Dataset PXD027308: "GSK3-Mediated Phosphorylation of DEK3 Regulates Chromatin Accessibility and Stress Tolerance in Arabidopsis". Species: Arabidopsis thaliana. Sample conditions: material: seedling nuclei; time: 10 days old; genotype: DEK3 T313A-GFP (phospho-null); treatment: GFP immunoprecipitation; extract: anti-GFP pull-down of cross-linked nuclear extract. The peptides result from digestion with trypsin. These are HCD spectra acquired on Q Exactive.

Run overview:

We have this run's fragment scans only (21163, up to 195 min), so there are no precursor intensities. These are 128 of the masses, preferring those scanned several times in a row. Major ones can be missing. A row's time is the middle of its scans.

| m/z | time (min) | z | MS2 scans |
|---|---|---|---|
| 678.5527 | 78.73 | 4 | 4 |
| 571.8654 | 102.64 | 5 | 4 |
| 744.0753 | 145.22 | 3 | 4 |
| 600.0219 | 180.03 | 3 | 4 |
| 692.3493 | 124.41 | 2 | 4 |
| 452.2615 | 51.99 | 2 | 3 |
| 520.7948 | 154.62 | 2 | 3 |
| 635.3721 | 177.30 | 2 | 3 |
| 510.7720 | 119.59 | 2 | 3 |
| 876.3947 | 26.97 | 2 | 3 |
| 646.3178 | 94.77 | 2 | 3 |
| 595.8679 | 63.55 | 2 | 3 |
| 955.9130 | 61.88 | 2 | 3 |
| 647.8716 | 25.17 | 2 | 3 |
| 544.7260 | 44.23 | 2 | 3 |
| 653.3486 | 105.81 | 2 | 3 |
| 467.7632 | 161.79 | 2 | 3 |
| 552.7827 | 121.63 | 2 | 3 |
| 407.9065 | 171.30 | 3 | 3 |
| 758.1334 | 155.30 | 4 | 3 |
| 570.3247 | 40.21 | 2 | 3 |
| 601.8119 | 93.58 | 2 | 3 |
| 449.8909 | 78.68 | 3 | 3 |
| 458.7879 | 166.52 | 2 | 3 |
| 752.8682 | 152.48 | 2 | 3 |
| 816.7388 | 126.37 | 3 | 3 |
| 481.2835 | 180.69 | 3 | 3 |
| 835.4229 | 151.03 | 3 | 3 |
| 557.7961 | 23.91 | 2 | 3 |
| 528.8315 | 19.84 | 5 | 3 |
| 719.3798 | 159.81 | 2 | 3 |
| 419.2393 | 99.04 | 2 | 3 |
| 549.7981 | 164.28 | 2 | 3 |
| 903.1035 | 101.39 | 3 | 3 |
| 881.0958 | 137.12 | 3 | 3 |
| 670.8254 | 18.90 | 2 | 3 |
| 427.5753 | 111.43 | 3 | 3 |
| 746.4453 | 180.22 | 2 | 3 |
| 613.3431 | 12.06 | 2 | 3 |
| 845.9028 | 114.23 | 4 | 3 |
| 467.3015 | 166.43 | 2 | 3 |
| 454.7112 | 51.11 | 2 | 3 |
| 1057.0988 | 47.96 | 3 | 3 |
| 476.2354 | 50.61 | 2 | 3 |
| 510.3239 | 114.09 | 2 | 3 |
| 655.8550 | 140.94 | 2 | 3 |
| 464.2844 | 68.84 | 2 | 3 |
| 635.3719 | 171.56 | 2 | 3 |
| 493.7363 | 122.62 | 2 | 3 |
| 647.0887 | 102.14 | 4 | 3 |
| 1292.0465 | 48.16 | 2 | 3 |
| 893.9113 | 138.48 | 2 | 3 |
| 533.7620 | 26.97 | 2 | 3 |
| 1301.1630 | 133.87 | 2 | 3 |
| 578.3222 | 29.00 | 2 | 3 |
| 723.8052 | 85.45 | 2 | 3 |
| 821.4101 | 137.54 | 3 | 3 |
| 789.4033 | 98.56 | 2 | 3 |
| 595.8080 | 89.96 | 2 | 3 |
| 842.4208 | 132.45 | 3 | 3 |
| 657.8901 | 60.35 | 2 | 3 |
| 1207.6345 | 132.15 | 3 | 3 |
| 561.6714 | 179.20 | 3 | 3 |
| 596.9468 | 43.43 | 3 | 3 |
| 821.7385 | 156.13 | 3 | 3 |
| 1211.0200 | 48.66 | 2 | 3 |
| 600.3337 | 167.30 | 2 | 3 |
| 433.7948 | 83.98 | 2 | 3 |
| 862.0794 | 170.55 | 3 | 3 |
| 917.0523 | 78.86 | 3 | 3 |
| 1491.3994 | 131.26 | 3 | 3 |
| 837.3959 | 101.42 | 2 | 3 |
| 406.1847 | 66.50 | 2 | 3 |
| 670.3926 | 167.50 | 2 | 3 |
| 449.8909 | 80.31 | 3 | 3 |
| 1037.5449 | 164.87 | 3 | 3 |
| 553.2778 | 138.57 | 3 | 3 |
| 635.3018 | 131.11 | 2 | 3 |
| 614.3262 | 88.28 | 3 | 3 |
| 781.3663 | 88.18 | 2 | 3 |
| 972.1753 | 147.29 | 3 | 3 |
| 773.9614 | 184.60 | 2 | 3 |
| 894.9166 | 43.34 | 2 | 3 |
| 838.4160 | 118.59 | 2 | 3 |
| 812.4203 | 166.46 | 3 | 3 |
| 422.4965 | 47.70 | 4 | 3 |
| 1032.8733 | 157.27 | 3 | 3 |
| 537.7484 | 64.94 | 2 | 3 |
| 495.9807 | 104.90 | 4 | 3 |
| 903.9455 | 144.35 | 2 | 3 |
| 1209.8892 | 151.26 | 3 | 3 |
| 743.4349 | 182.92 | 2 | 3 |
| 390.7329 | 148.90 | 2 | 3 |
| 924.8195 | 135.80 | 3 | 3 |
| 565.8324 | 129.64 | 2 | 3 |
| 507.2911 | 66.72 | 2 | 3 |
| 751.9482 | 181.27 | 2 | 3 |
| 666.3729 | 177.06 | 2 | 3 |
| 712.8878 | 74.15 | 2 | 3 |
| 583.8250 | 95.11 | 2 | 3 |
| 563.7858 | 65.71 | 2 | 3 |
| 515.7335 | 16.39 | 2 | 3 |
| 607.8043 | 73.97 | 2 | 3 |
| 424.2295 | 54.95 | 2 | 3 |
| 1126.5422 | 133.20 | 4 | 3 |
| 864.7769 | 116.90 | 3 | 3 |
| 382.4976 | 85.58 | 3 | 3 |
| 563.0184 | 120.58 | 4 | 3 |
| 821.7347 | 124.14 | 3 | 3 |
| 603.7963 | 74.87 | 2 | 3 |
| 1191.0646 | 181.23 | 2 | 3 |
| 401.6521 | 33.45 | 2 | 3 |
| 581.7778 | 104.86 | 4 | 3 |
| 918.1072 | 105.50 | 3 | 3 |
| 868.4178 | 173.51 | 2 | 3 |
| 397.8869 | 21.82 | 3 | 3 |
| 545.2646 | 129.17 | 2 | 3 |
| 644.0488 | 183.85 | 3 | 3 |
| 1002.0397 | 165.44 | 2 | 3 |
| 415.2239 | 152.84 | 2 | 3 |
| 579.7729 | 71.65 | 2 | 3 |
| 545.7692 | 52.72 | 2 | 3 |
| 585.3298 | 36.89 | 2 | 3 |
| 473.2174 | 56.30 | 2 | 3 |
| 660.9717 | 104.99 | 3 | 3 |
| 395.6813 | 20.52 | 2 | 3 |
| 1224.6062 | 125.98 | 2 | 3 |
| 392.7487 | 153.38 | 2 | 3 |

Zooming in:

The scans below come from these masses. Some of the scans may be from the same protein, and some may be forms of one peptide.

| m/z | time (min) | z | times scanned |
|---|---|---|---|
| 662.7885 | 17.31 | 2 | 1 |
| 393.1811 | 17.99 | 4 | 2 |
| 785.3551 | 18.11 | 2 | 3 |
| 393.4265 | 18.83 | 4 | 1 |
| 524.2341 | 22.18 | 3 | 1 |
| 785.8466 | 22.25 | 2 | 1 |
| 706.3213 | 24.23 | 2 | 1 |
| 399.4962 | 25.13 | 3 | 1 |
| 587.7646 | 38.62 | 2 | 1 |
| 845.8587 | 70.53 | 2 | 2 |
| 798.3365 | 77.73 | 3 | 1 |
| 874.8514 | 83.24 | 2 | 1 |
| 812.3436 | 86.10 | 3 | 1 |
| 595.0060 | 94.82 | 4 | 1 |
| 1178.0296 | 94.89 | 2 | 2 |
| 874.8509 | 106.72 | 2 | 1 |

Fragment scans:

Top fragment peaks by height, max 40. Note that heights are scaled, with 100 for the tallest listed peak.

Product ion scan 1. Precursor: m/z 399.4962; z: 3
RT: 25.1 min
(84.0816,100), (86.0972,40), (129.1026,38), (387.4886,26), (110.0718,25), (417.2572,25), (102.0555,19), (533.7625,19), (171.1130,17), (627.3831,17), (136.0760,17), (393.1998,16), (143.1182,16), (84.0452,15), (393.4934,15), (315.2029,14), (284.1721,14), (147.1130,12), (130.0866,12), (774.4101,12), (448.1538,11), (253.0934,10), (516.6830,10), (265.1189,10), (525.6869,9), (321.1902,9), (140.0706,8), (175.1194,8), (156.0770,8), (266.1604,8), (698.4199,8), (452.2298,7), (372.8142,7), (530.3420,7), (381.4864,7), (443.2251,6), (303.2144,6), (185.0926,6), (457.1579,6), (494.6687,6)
Peptide candidates:
#1 ETDITEADHK plus a calcium ion in place of two protons (+37.947 Da), site not determined 0.35
#2 other 0.65
Protein: DEK domain-containing chromatin-associated protein 3 (DEK3, Q9SUA1), if the peptide is right
Matched peaks:
imm(K-NH3): 84.0816
imm(L/I): 86.0972
y1-H2O+: 129.1026
imm(H): 110.0718
a1+: 102.0555
imm(E-H2O): 84.0452
prec-H2O+++: 393.4934
y2+: 284.1721
y1+: 147.1130
y1-NH3+: 130.0866
b9-H2O++: 516.6830
b9++: 525.6869
y2-H2O+: 266.1604
y4-H2O+: 452.2298

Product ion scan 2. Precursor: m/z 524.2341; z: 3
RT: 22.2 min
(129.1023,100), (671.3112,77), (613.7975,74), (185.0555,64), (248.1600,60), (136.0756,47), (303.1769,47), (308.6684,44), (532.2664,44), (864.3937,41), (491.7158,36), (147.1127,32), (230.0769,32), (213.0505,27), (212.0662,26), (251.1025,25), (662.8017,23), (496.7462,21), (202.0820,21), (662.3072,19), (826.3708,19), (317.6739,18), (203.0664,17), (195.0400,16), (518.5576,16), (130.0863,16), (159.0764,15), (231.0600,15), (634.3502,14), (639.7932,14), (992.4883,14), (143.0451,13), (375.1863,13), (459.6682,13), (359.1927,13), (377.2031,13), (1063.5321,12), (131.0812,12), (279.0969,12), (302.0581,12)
Peptide candidates:
#1 DNN(deam)YAKDDEKETK 0.98
Protein: DEK domain-containing chromatin-associated protein 3 (DEK3, Q9SUA1)
Matched peaks:
y1-H2O+: 129.1023
y11++: 671.3112
y10++: 613.7975
y2+: 248.1600
imm(Y): 136.0756
y5-H2O++: 308.6684
y9++: 532.2664
y7+: 864.3937
y1+: 147.1127
b2+: 230.0769
b2-NH3+: 213.0505
b2-H2O+: 212.0662
internal N(deam)Y-CO: 251.1025
y11-NH3++: 662.8017
y8++: 496.7462
a2+: 202.0820
y11-H2O++: 662.3072
y5++: 317.6739
internal DD-CO: 203.0664
prec-NH3+++: 518.5576
y1-NH3+: 130.0863
internal DD: 231.0600
y8+: 992.4883
y6++: 375.1863
y3-H2O+: 359.1927
y3+: 377.2031
y9+: 1063.5321
internal N(deam)Y: 279.0969

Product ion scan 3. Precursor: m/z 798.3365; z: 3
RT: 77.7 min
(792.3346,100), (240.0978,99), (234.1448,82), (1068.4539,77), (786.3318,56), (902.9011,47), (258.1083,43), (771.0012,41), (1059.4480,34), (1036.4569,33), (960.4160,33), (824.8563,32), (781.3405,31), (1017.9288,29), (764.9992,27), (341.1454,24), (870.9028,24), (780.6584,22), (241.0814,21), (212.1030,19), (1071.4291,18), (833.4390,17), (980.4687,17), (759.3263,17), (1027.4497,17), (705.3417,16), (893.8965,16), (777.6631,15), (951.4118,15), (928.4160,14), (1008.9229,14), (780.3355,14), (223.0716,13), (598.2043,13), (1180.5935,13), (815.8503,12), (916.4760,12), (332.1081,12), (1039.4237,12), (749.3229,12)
Peptide candidates:
#1 EQTDDGVSVEDTVM(ox)KENVESK with a calcium ion in place of two protons (+37.947 Da); the site is not settled 0.90
Protein: DEK domain-containing chromatin-associated protein 3 (DEK3, Q9SUA1)
Matched peaks:
prec-H2O+++: 792.3346
b2-H2O+: 240.0978
y2+: 234.1448
y19++: 1068.4539
y16++: 902.9011
b2+: 258.1083
y19-H2O++: 1059.4480
y19-CH4SO++: 1036.4569
y17++: 960.4160
y14++: 824.8563
y13++: 781.3405
y18++: 1017.9288
b3-H2O+: 341.1454
y16-CH4SO++: 870.9028
b2-NH3+: 241.0814
b19-H2O++: 1071.4291
y7+: 833.4390
y8+: 980.4687
y6+: 705.3417
y16-H2O++: 893.8965
y17-H2O++: 951.4118
y17-CH4SO++: 928.4160
y18-H2O++: 1008.9229
y10+: 1180.5935
y14-H2O++: 815.8503
y8-CH4SO+: 916.4760
internal TDD: 332.1081

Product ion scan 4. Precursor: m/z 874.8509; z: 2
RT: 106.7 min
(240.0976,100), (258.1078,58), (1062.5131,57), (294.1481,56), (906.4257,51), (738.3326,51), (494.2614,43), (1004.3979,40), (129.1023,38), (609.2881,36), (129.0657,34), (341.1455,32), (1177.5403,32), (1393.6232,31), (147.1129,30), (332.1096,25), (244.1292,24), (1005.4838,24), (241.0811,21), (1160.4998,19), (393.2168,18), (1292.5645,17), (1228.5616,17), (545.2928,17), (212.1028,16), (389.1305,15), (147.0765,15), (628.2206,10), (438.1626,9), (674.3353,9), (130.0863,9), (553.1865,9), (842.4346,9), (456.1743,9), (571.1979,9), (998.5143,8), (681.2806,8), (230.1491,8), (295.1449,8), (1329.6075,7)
Peptide candidates:
#1 EQTDDGVS(ph)VEDTVM(ox)K 0.99
Protein: DEK domain-containing chromatin-associated protein 3 (DEK3, Q9SUA1)
Matched peaks:
b2-H2O+: 240.0976
b2+: 258.1078
y10-H3PO4+: 1062.5131
y2+: 294.1481
y8-H3PO4+: 906.4257
y6+: 738.3326
y4+: 494.2614
y8+: 1004.3979
y1-H2O+: 129.1023
y5+: 609.2881
b3-H2O+: 341.1455
y11-H3PO4+: 1177.5403
y13-H3PO4+: 1393.6232
y1+: 147.1129
internal TDD: 332.1096
y9-H3PO4+: 1005.4838
b2-NH3+: 241.0811
y10+: 1160.4998
y3+: 393.2168
y12-H3PO4+: 1292.5645
y5-CH4SO+: 545.2928
internal TDDG: 389.1305
b6-H2O+: 628.2206
y6-CH4SO+: 674.3353
y1-NH3+: 130.0863
b4-H2O+: 456.1743
b5-H2O+: 571.1979
y2-CH4SO+: 230.1491

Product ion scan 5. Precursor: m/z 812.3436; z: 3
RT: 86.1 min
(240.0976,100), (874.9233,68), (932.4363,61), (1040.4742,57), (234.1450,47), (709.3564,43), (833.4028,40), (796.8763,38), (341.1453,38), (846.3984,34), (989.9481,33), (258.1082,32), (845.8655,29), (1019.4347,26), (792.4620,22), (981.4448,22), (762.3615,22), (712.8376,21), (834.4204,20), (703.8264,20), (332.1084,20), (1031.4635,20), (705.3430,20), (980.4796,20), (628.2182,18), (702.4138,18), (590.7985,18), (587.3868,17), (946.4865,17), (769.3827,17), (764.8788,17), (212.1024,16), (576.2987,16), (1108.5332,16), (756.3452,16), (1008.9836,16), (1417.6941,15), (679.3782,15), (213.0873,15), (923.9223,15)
Against scan 3, this peptide measures about 42.02 Da heavier. Recurring here: that scan's b2+, y2+, y6+ and y8+. Shifted by that mass, divided by the ion's charge: that scan's y14++ to 845.8655, y16++ to 923.9223.
Peptide candidates:
#1 EQTDDGVS(ph)VEDTVM(ox)KENVESK 0.90
#2 EQTDDGVSVEDT(ph)VM(ox)KENVESK 0.05
Localization is not certain.
Protein: DEK domain-containing chromatin-associated protein 3 (DEK3, Q9SUA1)
Matched peaks for the leading candidate:
b2-H2O+: 240.0976
y16-H3PO4++: 874.9233
y17-H3PO4++: 932.4363
y19-H3PO4++: 1040.4742
y2+: 234.1450
y14-H3PO4++: 796.8763
b3-H2O+: 341.1453
y18-H3PO4++: 989.9481
b2+: 258.1082
y14++: 845.8655
y13++: 762.3615
y12++: 712.8376
y12-H2O++: 703.8264
internal TDD: 332.1084
y6+: 705.3430
y8+: 980.4796
b6-H2O+: 628.2182
y10++: 590.7985
y5+: 576.2987
y16++: 923.9223

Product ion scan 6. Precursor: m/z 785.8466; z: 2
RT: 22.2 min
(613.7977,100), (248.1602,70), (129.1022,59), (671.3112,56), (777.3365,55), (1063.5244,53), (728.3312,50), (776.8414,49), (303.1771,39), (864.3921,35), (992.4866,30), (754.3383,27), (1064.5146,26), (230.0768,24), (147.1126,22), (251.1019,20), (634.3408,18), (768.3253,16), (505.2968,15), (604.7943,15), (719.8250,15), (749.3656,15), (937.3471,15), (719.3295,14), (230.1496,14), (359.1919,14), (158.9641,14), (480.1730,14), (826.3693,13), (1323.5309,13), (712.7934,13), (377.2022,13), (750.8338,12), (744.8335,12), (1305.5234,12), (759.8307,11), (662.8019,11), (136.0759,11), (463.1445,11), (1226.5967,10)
Same neutral mass as scan 2, at another charge and at about the same time. The peaks in common include scan 2's y1+, y2+, y3+, y7+, y8+, y9+, y10++ and y11++.
Peptide candidates:
#1 DNN(deam)YAKDDEKETK 0.99
Protein: DEK domain-containing chromatin-associated protein 3 (DEK3, Q9SUA1)
Matched peaks:
y10++: 613.7977
y2+: 248.1602
y1-H2O+: 129.1022
y11++: 671.3112
prec-NH3++: 777.3365
y9+: 1063.5244
y12++: 728.3312
prec-H2O++: 776.8414
y7+: 864.3921
y8+: 992.4866
b2+: 230.0768
y1+: 147.1126
y5+: 634.3408
y4+: 505.2968
y10-H2O++: 604.7943
y12-NH3++: 719.8250
y6+: 749.3656
b8+: 937.3471
y12-H2O++: 719.3295
y2-H2O+: 230.1496
y3-H2O+: 359.1919
b11+: 1323.5309
b12++: 712.7934
y3+: 377.2022
b11-H2O+: 1305.5234
y11-NH3++: 662.8019
imm(Y): 136.0759
y10+: 1226.5967

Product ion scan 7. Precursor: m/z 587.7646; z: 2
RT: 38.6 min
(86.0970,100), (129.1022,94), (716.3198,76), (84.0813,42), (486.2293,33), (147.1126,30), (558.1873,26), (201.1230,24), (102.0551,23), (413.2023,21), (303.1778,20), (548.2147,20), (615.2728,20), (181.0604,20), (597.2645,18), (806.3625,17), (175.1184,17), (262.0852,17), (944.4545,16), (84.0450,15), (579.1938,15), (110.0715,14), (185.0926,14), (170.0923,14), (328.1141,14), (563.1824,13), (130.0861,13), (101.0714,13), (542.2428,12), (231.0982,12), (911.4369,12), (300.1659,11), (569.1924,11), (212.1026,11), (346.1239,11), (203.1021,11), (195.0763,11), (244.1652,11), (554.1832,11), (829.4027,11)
Peptide candidates:
#1 ETDITEADH(ox)K 0.90
Protein: DEK domain-containing chromatin-associated protein 3 (DEK3, Q9SUA1)
Matched peaks:
imm(L/I): 86.0970
y1-H2O+: 129.1022
y6+: 716.3198
imm(K-NH3): 84.0813
y4+: 486.2293
y1+: 147.1126
a1+: 102.0551
y5+: 615.2728
y5-H2O+: 597.2645
imm(E-H2O): 84.0450
imm(H): 110.0715
b3-H2O+: 328.1141
y1-NH3+: 130.0861
b5-H2O+: 542.2428
b2+: 231.0982
y2+: 300.1659
b3+: 346.1239
a2+: 203.1021
y7+: 829.4027

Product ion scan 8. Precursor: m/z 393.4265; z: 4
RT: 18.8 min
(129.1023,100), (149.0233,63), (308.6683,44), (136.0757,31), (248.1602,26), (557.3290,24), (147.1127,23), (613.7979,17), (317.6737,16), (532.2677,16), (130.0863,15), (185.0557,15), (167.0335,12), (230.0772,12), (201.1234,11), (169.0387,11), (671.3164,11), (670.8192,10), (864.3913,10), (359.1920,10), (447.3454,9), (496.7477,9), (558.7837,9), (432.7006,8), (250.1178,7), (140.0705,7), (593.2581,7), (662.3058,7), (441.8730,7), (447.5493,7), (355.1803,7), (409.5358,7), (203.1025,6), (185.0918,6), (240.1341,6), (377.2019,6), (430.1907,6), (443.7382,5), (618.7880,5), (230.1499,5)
Same neutral mass as scan 6, at another charge, but 3 min earlier. The peaks in common include scan 6's b2+, y1+, y2+, y3+, y7+, y10++ and y11++.
Peptide candidates:
#1 DNN(deam)YAKDDEKETK 0.85
#2 DN(deam)NYAKDDEKETK 0.10
Localization is not certain.
Protein: DEK domain-containing chromatin-associated protein 3 (DEK3, Q9SUA1)
Matched peaks for the leading candidate:
y1-H2O+: 129.1023
y5-H2O++: 308.6683
imm(Y): 136.0757
y2+: 248.1602
y1+: 147.1127
y10++: 613.7979
y5++: 317.6737
y9++: 532.2677
y1-NH3+: 130.0863
b2+: 230.0772
y11++: 671.3164
y7+: 864.3913
y3-H2O+: 359.1920
y8++: 496.7477
y7++: 432.7006
y11-H2O++: 662.3058
y9+++: 355.1803
y10+++: 409.5358
y3+: 377.2019
internal AKDD: 430.1907
y2-H2O+: 230.1499

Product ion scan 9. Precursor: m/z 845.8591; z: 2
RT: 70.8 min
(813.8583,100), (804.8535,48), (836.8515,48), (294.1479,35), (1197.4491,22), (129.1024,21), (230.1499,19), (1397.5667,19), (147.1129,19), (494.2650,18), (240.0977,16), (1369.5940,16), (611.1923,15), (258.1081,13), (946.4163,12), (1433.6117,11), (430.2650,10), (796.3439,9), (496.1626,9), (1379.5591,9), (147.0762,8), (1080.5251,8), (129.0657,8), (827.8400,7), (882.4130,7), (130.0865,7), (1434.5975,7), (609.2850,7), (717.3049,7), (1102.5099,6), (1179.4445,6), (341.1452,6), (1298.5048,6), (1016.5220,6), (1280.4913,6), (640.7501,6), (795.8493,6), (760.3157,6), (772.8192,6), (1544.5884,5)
Compared with scan 4, the neutral mass is about 57.98 Da lighter. Shared peaks include scan 4's b2+, y1+, y2+, y4+ and y5+. Moved by the same mass: scan 4's y8+ to 946.4163, y10+ to 1102.5099.
Peptide candidates:
#1 EQTDDGVSVEDTVM(ox)K plus a sodium ion in place of a proton (+21.982 Da), site not determined 0.90
Protein: DEK domain-containing chromatin-associated protein 3 (DEK3, Q9SUA1)
Matched peaks:
prec-CH4SO++: 813.8583
prec-H2O++: 836.8515
y2+: 294.1479
b11+: 1197.4491
y1-H2O+: 129.1024
y2-CH4SO+: 230.1499
b13+: 1397.5667
y1+: 147.1129
y4+: 494.2650
b2-H2O+: 240.0977
b2+: 258.1081
y8+: 946.4163
y13+: 1433.6117
y4-CH4SO+: 430.2650
b13-H2O+: 1379.5591
y8-CH4SO+: 882.4130
y1-NH3+: 130.0865
y5+: 609.2850
y13++: 717.3049
y10+: 1102.5099
b11-H2O+: 1179.4445
b3-H2O+: 341.1452
b12+: 1298.5048
b12-H2O+: 1280.4913
y6+: 760.3157
y14-NH3++: 772.8192
b14+: 1544.5884

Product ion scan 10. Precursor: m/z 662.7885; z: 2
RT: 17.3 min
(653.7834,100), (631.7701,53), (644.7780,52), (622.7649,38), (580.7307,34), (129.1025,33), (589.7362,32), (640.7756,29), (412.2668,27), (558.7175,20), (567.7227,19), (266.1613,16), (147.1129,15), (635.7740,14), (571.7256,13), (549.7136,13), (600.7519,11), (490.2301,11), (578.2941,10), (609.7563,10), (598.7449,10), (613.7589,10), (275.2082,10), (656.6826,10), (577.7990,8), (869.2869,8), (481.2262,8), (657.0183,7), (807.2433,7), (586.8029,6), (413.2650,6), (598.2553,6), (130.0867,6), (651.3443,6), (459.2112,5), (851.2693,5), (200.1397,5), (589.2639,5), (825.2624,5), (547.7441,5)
Peptide candidates:
#1 ETDITEADHKK, carrying a calcium ion in place of two protons (+37.947 Da) at an undetermined site 0.90
Protein: DEK domain-containing chromatin-associated protein 3 (DEK3, Q9SUA1)
Matched peaks:
prec-H2O++: 653.7834
b10-H2O++: 580.7307
y1-H2O+: 129.1025
b10++: 589.7362
y3+: 412.2668
y1+: 147.1129
y8++: 490.2301
y2+: 275.2082
y8-H2O++: 481.2262
y1-NH3+: 130.0867
b4+: 459.2112
y10-H2O++: 589.2639
y9++: 547.7441

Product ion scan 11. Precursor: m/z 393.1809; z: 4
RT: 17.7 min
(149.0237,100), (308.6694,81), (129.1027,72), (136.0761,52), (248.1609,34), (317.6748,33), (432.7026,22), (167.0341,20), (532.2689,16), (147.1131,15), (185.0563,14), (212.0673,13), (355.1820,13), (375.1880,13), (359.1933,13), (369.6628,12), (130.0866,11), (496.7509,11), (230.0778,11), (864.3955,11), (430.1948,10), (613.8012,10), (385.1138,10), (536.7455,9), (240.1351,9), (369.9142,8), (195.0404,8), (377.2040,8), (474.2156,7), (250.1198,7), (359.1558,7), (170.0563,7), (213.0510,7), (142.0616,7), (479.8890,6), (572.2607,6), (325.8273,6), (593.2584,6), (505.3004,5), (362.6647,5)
Compared with scan 8, this peptide measures about 0.98 Da lighter. Shared peaks include that scan's y3+, y5++, y7+, y7++, y8++, y9++, y9+++ and y10++.
Peptide candidates:
#1 DNNYAKDDEKETK 0.99
Protein: DEK domain-containing chromatin-associated protein 3 (DEK3, Q9SUA1)
Matched peaks:
y5-H2O++: 308.6694
y1-H2O+: 129.1027
imm(Y): 136.0761
y2+: 248.1609
y5++: 317.6748
y7++: 432.7026
y9++: 532.2689
y1+: 147.1131
b2-H2O+: 212.0673
y9+++: 355.1820
y6++: 375.1880
y3-H2O+: 359.1933
y1-NH3+: 130.0866
y8++: 496.7509
b2+: 230.0778
y7+: 864.3955
internal AKDD: 430.1948
y10++: 613.8012
y3+: 377.2040
internal KDD: 359.1558
b2-NH3+: 213.0510
y4+: 505.3004

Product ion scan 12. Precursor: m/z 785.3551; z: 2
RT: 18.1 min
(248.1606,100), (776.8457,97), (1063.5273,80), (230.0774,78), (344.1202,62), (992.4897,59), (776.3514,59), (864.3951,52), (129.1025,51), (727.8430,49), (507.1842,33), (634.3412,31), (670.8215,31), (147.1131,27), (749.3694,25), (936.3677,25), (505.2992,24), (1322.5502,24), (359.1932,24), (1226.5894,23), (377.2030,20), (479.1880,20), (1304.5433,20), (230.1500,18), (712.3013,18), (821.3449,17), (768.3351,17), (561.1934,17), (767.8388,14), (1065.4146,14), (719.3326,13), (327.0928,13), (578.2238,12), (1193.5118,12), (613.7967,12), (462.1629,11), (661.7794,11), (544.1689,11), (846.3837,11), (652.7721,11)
The same neutral mass as scan 11, at another charge and at about the same time. The peaks in common include scan 11's b2+, y1+, y2+, y3+, y4+, y7+ and y10++.
Peptide candidates:
#1 DNNYAKDDEKETK 0.99
Protein: DEK domain-containing chromatin-associated protein 3 (DEK3, Q9SUA1)
Matched peaks:
y2+: 248.1606
prec-NH3++: 776.8457
y9+: 1063.5273
b2+: 230.0774
b3+: 344.1202
y8+: 992.4897
prec-H2O++: 776.3514
y7+: 864.3951
y1-H2O+: 129.1025
y12++: 727.8430
b4+: 507.1842
y5+: 634.3412
y11++: 670.8215
y1+: 147.1131
y6+: 749.3694
b8+: 936.3677
y4+: 505.2992
b11+: 1322.5502
y3-H2O+: 359.1932
y10+: 1226.5894
y3+: 377.2030
a4+: 479.1880
b11-H2O+: 1304.5433
y2-H2O+: 230.1500
b12++: 712.3013
b7+: 821.3449
b5-NH3+: 561.1934
b9+: 1065.4146
y12-NH3++: 719.3326
b3-NH3+: 327.0928
b5+: 578.2238
b10+: 1193.5118
y10++: 613.7967
b11++: 661.7794
y7-H2O+: 846.3837
b11-H2O++: 652.7721

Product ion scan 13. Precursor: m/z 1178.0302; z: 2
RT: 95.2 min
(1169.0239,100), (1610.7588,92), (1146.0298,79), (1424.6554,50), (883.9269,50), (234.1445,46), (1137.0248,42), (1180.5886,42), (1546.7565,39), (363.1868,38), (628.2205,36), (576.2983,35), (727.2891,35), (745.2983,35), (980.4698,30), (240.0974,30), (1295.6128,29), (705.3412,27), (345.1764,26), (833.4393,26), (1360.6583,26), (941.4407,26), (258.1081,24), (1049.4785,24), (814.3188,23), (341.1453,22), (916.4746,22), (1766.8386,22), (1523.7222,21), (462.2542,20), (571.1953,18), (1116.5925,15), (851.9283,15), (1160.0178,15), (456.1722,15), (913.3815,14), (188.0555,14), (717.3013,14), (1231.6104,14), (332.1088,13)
Against scan 3, this peptide measures about 37.94 Da lighter. Shared peaks include that scan's b2+, y2+, y6+, y7+, y8+ and y10+. Shifted by that mass, divided by the ion's charge: that scan's y16++ to 883.9269, y17++ to 941.4407, y19++ to 1049.4785.
Peptide candidates:
#1 EQTDDGVSVEDTVM(ox)KENVESK 0.99
Protein: DEK domain-containing chromatin-associated protein 3 (DEK3, Q9SUA1)
Matched peaks:
prec-H2O++: 1169.0239
y14+: 1610.7588
prec-CH4SO++: 1146.0298
y12+: 1424.6554
y16++: 883.9269
y2+: 234.1445
y10+: 1180.5886
y14-CH4SO+: 1546.7565
y3+: 363.1868
b6-H2O+: 628.2205
y5+: 576.2983
b7-H2O+: 727.2891
b7+: 745.2983
y8+: 980.4698
b2-H2O+: 240.0974
y11+: 1295.6128
y6+: 705.3412
y3-H2O+: 345.1764
y7+: 833.4393
y12-CH4SO+: 1360.6583
y17++: 941.4407
b2+: 258.1081
y19++: 1049.4785
b8-H2O+: 814.3188
b3-H2O+: 341.1453
y8-CH4SO+: 916.4746
y16+: 1766.8386
y13+: 1523.7222
y4+: 462.2542
b5-H2O+: 571.1953
y10-CH4SO+: 1116.5925
y16-CH4SO++: 851.9283
b4-H2O+: 456.1722
b9-H2O+: 913.3815
a7+: 717.3013
y11-CH4SO+: 1231.6104
internal TDD: 332.1088

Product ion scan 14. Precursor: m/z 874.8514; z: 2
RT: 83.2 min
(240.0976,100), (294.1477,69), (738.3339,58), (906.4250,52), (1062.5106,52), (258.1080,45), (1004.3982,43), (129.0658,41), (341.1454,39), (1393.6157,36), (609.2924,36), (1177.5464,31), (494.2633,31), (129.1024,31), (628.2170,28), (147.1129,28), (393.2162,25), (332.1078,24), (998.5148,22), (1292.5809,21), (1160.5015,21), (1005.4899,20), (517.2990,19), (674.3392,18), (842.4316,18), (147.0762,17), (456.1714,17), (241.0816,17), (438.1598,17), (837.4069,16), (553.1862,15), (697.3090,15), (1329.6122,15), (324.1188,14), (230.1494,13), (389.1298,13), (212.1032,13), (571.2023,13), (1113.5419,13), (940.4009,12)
Same precursor as scan 4, but 23 min earlier. The peaks in common include scan 4's b2+, y1+, y2+, y3+, y4+, y5+, y6+ and y8+.
Peptide candidates:
#1 EQTDDGVS(ph)VEDTVM(ox)K 0.99
Protein: DEK domain-containing chromatin-associated protein 3 (DEK3, Q9SUA1)
Matched peaks:
b2-H2O+: 240.0976
y2+: 294.1477
y6+: 738.3339
y8-H3PO4+: 906.4250
y10-H3PO4+: 1062.5106
b2+: 258.1080
y8+: 1004.3982
b3-H2O+: 341.1454
y13-H3PO4+: 1393.6157
y5+: 609.2924
y11-H3PO4+: 1177.5464
y4+: 494.2633
y1-H2O+: 129.1024
b6-H2O+: 628.2170
y1+: 147.1129
y3+: 393.2162
internal TDD: 332.1078
y9-H3PO4+: 1005.4899
y6-CH4SO+: 674.3392
b4-H2O+: 456.1714
b2-NH3+: 241.0816
y7+: 837.4069
y13-H3PO4++: 697.3090
y2-CH4SO+: 230.1494
internal TDDG: 389.1298
b5-H2O+: 571.2023
y8-CH4SO+: 940.4009

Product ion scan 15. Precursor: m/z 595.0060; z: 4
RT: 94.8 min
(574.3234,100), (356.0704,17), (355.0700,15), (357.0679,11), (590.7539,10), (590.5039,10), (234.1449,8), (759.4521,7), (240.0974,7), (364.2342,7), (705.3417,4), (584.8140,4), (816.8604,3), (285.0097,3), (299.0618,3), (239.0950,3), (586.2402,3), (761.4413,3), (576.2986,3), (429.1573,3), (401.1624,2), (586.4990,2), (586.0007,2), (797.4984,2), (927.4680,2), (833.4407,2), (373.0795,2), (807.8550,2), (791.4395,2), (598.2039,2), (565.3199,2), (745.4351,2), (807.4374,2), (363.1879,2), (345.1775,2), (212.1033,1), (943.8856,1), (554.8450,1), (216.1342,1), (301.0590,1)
Peptide candidates:
#1 EQTDDGVSVEDTVMKENVESK and a calcium ion in place of two protons (+37.947 Da), position not fixed by the fragments 0.40
#2 other 0.60
Protein: DEK domain-containing chromatin-associated protein 3 (DEK3, Q9SUA1), if the peptide is right
Matched peaks:
prec-NH3++++: 590.7539
prec-H2O++++: 590.5039
y2+: 234.1449
b2-H2O+: 240.0974
y6+: 705.3417
y14++: 816.8604
y5+: 576.2986
y7+: 833.4407
y14-H2O++: 807.8550
y3+: 363.1879
y3-H2O+: 345.1775
y2-H2O+: 216.1342

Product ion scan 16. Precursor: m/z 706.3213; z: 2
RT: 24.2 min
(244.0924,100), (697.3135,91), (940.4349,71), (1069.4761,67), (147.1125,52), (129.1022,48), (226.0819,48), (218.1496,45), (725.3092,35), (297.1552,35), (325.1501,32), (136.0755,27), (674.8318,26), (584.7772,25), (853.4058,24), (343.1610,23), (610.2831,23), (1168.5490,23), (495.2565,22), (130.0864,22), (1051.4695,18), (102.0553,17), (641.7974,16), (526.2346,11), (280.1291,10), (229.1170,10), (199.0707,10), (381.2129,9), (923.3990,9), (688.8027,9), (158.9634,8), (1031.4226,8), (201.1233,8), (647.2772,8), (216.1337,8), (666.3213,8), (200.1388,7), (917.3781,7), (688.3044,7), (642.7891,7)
Peptide candidates:
#1 ENVESKDN(deam)NYAK 0.98
Protein: DEK domain-containing chromatin-associated protein 3 (DEK3, Q9SUA1)
Matched peaks:
b2+: 244.0924
prec-H2O++: 697.3135
y8+: 940.4349
y9+: 1069.4761
y1+: 147.1125
y1-H2O+: 129.1022
b2-H2O+: 226.0819
y2+: 218.1496
y6+: 725.3092
b3-H2O+: 325.1501
imm(Y): 136.0755
y10++: 584.7772
y7+: 853.4058
b3+: 343.1610
y5+: 610.2831
y10+: 1168.5490
y4+: 495.2565
y1-NH3+: 130.0864
y9-H2O+: 1051.4695
a1+: 102.0553
y11++: 641.7974
y9-H2O++: 526.2346
internal VE: 229.1170
y3+: 381.2129
b9+: 1031.4226
y2-NH3+: 201.1233
internal SK: 216.1337
y2-H2O+: 200.1388
b8+: 917.3781

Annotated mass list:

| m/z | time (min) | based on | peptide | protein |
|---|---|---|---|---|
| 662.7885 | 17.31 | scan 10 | ETDITEADHKK and a calcium ion in place of two protons (+37.947 Da), position not fixed by the fragments | DEK3 |
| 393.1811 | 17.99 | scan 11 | DNNYAKDDEKETK | DEK3 |
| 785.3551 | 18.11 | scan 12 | DNNYAKDDEKETK | DEK3 |
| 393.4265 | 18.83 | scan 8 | DNN(deam)YAKDDEKETK (site uncertain) | DEK3 |
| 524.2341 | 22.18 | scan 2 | DNN(deam)YAKDDEKETK | DEK3 |
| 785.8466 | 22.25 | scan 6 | DNN(deam)YAKDDEKETK | DEK3 |
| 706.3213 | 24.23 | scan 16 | ENVESKDN(deam)NYAK | DEK3 |
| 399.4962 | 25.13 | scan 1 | ETDITEADHK with a calcium ion in place of two protons (+37.947 Da) (unlocalised) (only a guess) | DEK3, if the peptide is right |
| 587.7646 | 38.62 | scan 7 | ETDITEADH(ox)K | DEK3 |
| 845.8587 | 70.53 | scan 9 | EQTDDGVSVEDTVM(ox)K plus a sodium ion in place of a proton (+21.982 Da), site not determined | DEK3 |
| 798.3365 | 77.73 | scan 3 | EQTDDGVSVEDTVM(ox)KENVESK plus a calcium ion in place of two protons (+37.947 Da), site not determined | DEK3 |
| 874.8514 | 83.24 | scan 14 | EQTDDGVS(ph)VEDTVM(ox)K | DEK3 |
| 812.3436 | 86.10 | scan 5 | EQTDDGVS(ph)VEDTVM(ox)KENVESK (site uncertain) | DEK3 |
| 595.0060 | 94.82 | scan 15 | EQTDDGVSVEDTVMKENVESK + a calcium ion in place of two protons (+37.947 Da) (site open) (only a guess) | DEK3, if the peptide is right |
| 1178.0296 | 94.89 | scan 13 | EQTDDGVSVEDTVM(ox)KENVESK | DEK3 |
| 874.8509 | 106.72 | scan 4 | EQTDDGVS(ph)VEDTVM(ox)K | DEK3 |

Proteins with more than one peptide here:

- Scans 2, 3, 4, 5, 6, 7, 8, 9, 10, 11, 12, 13, 14 and 16: 6 peptides of DEK domain-containing chromatin-associated protein 3 (DEK3, Q9SUA1). These scans cover residues 113-157 of its 763 residues. Scans 1 and 15 may belong here too.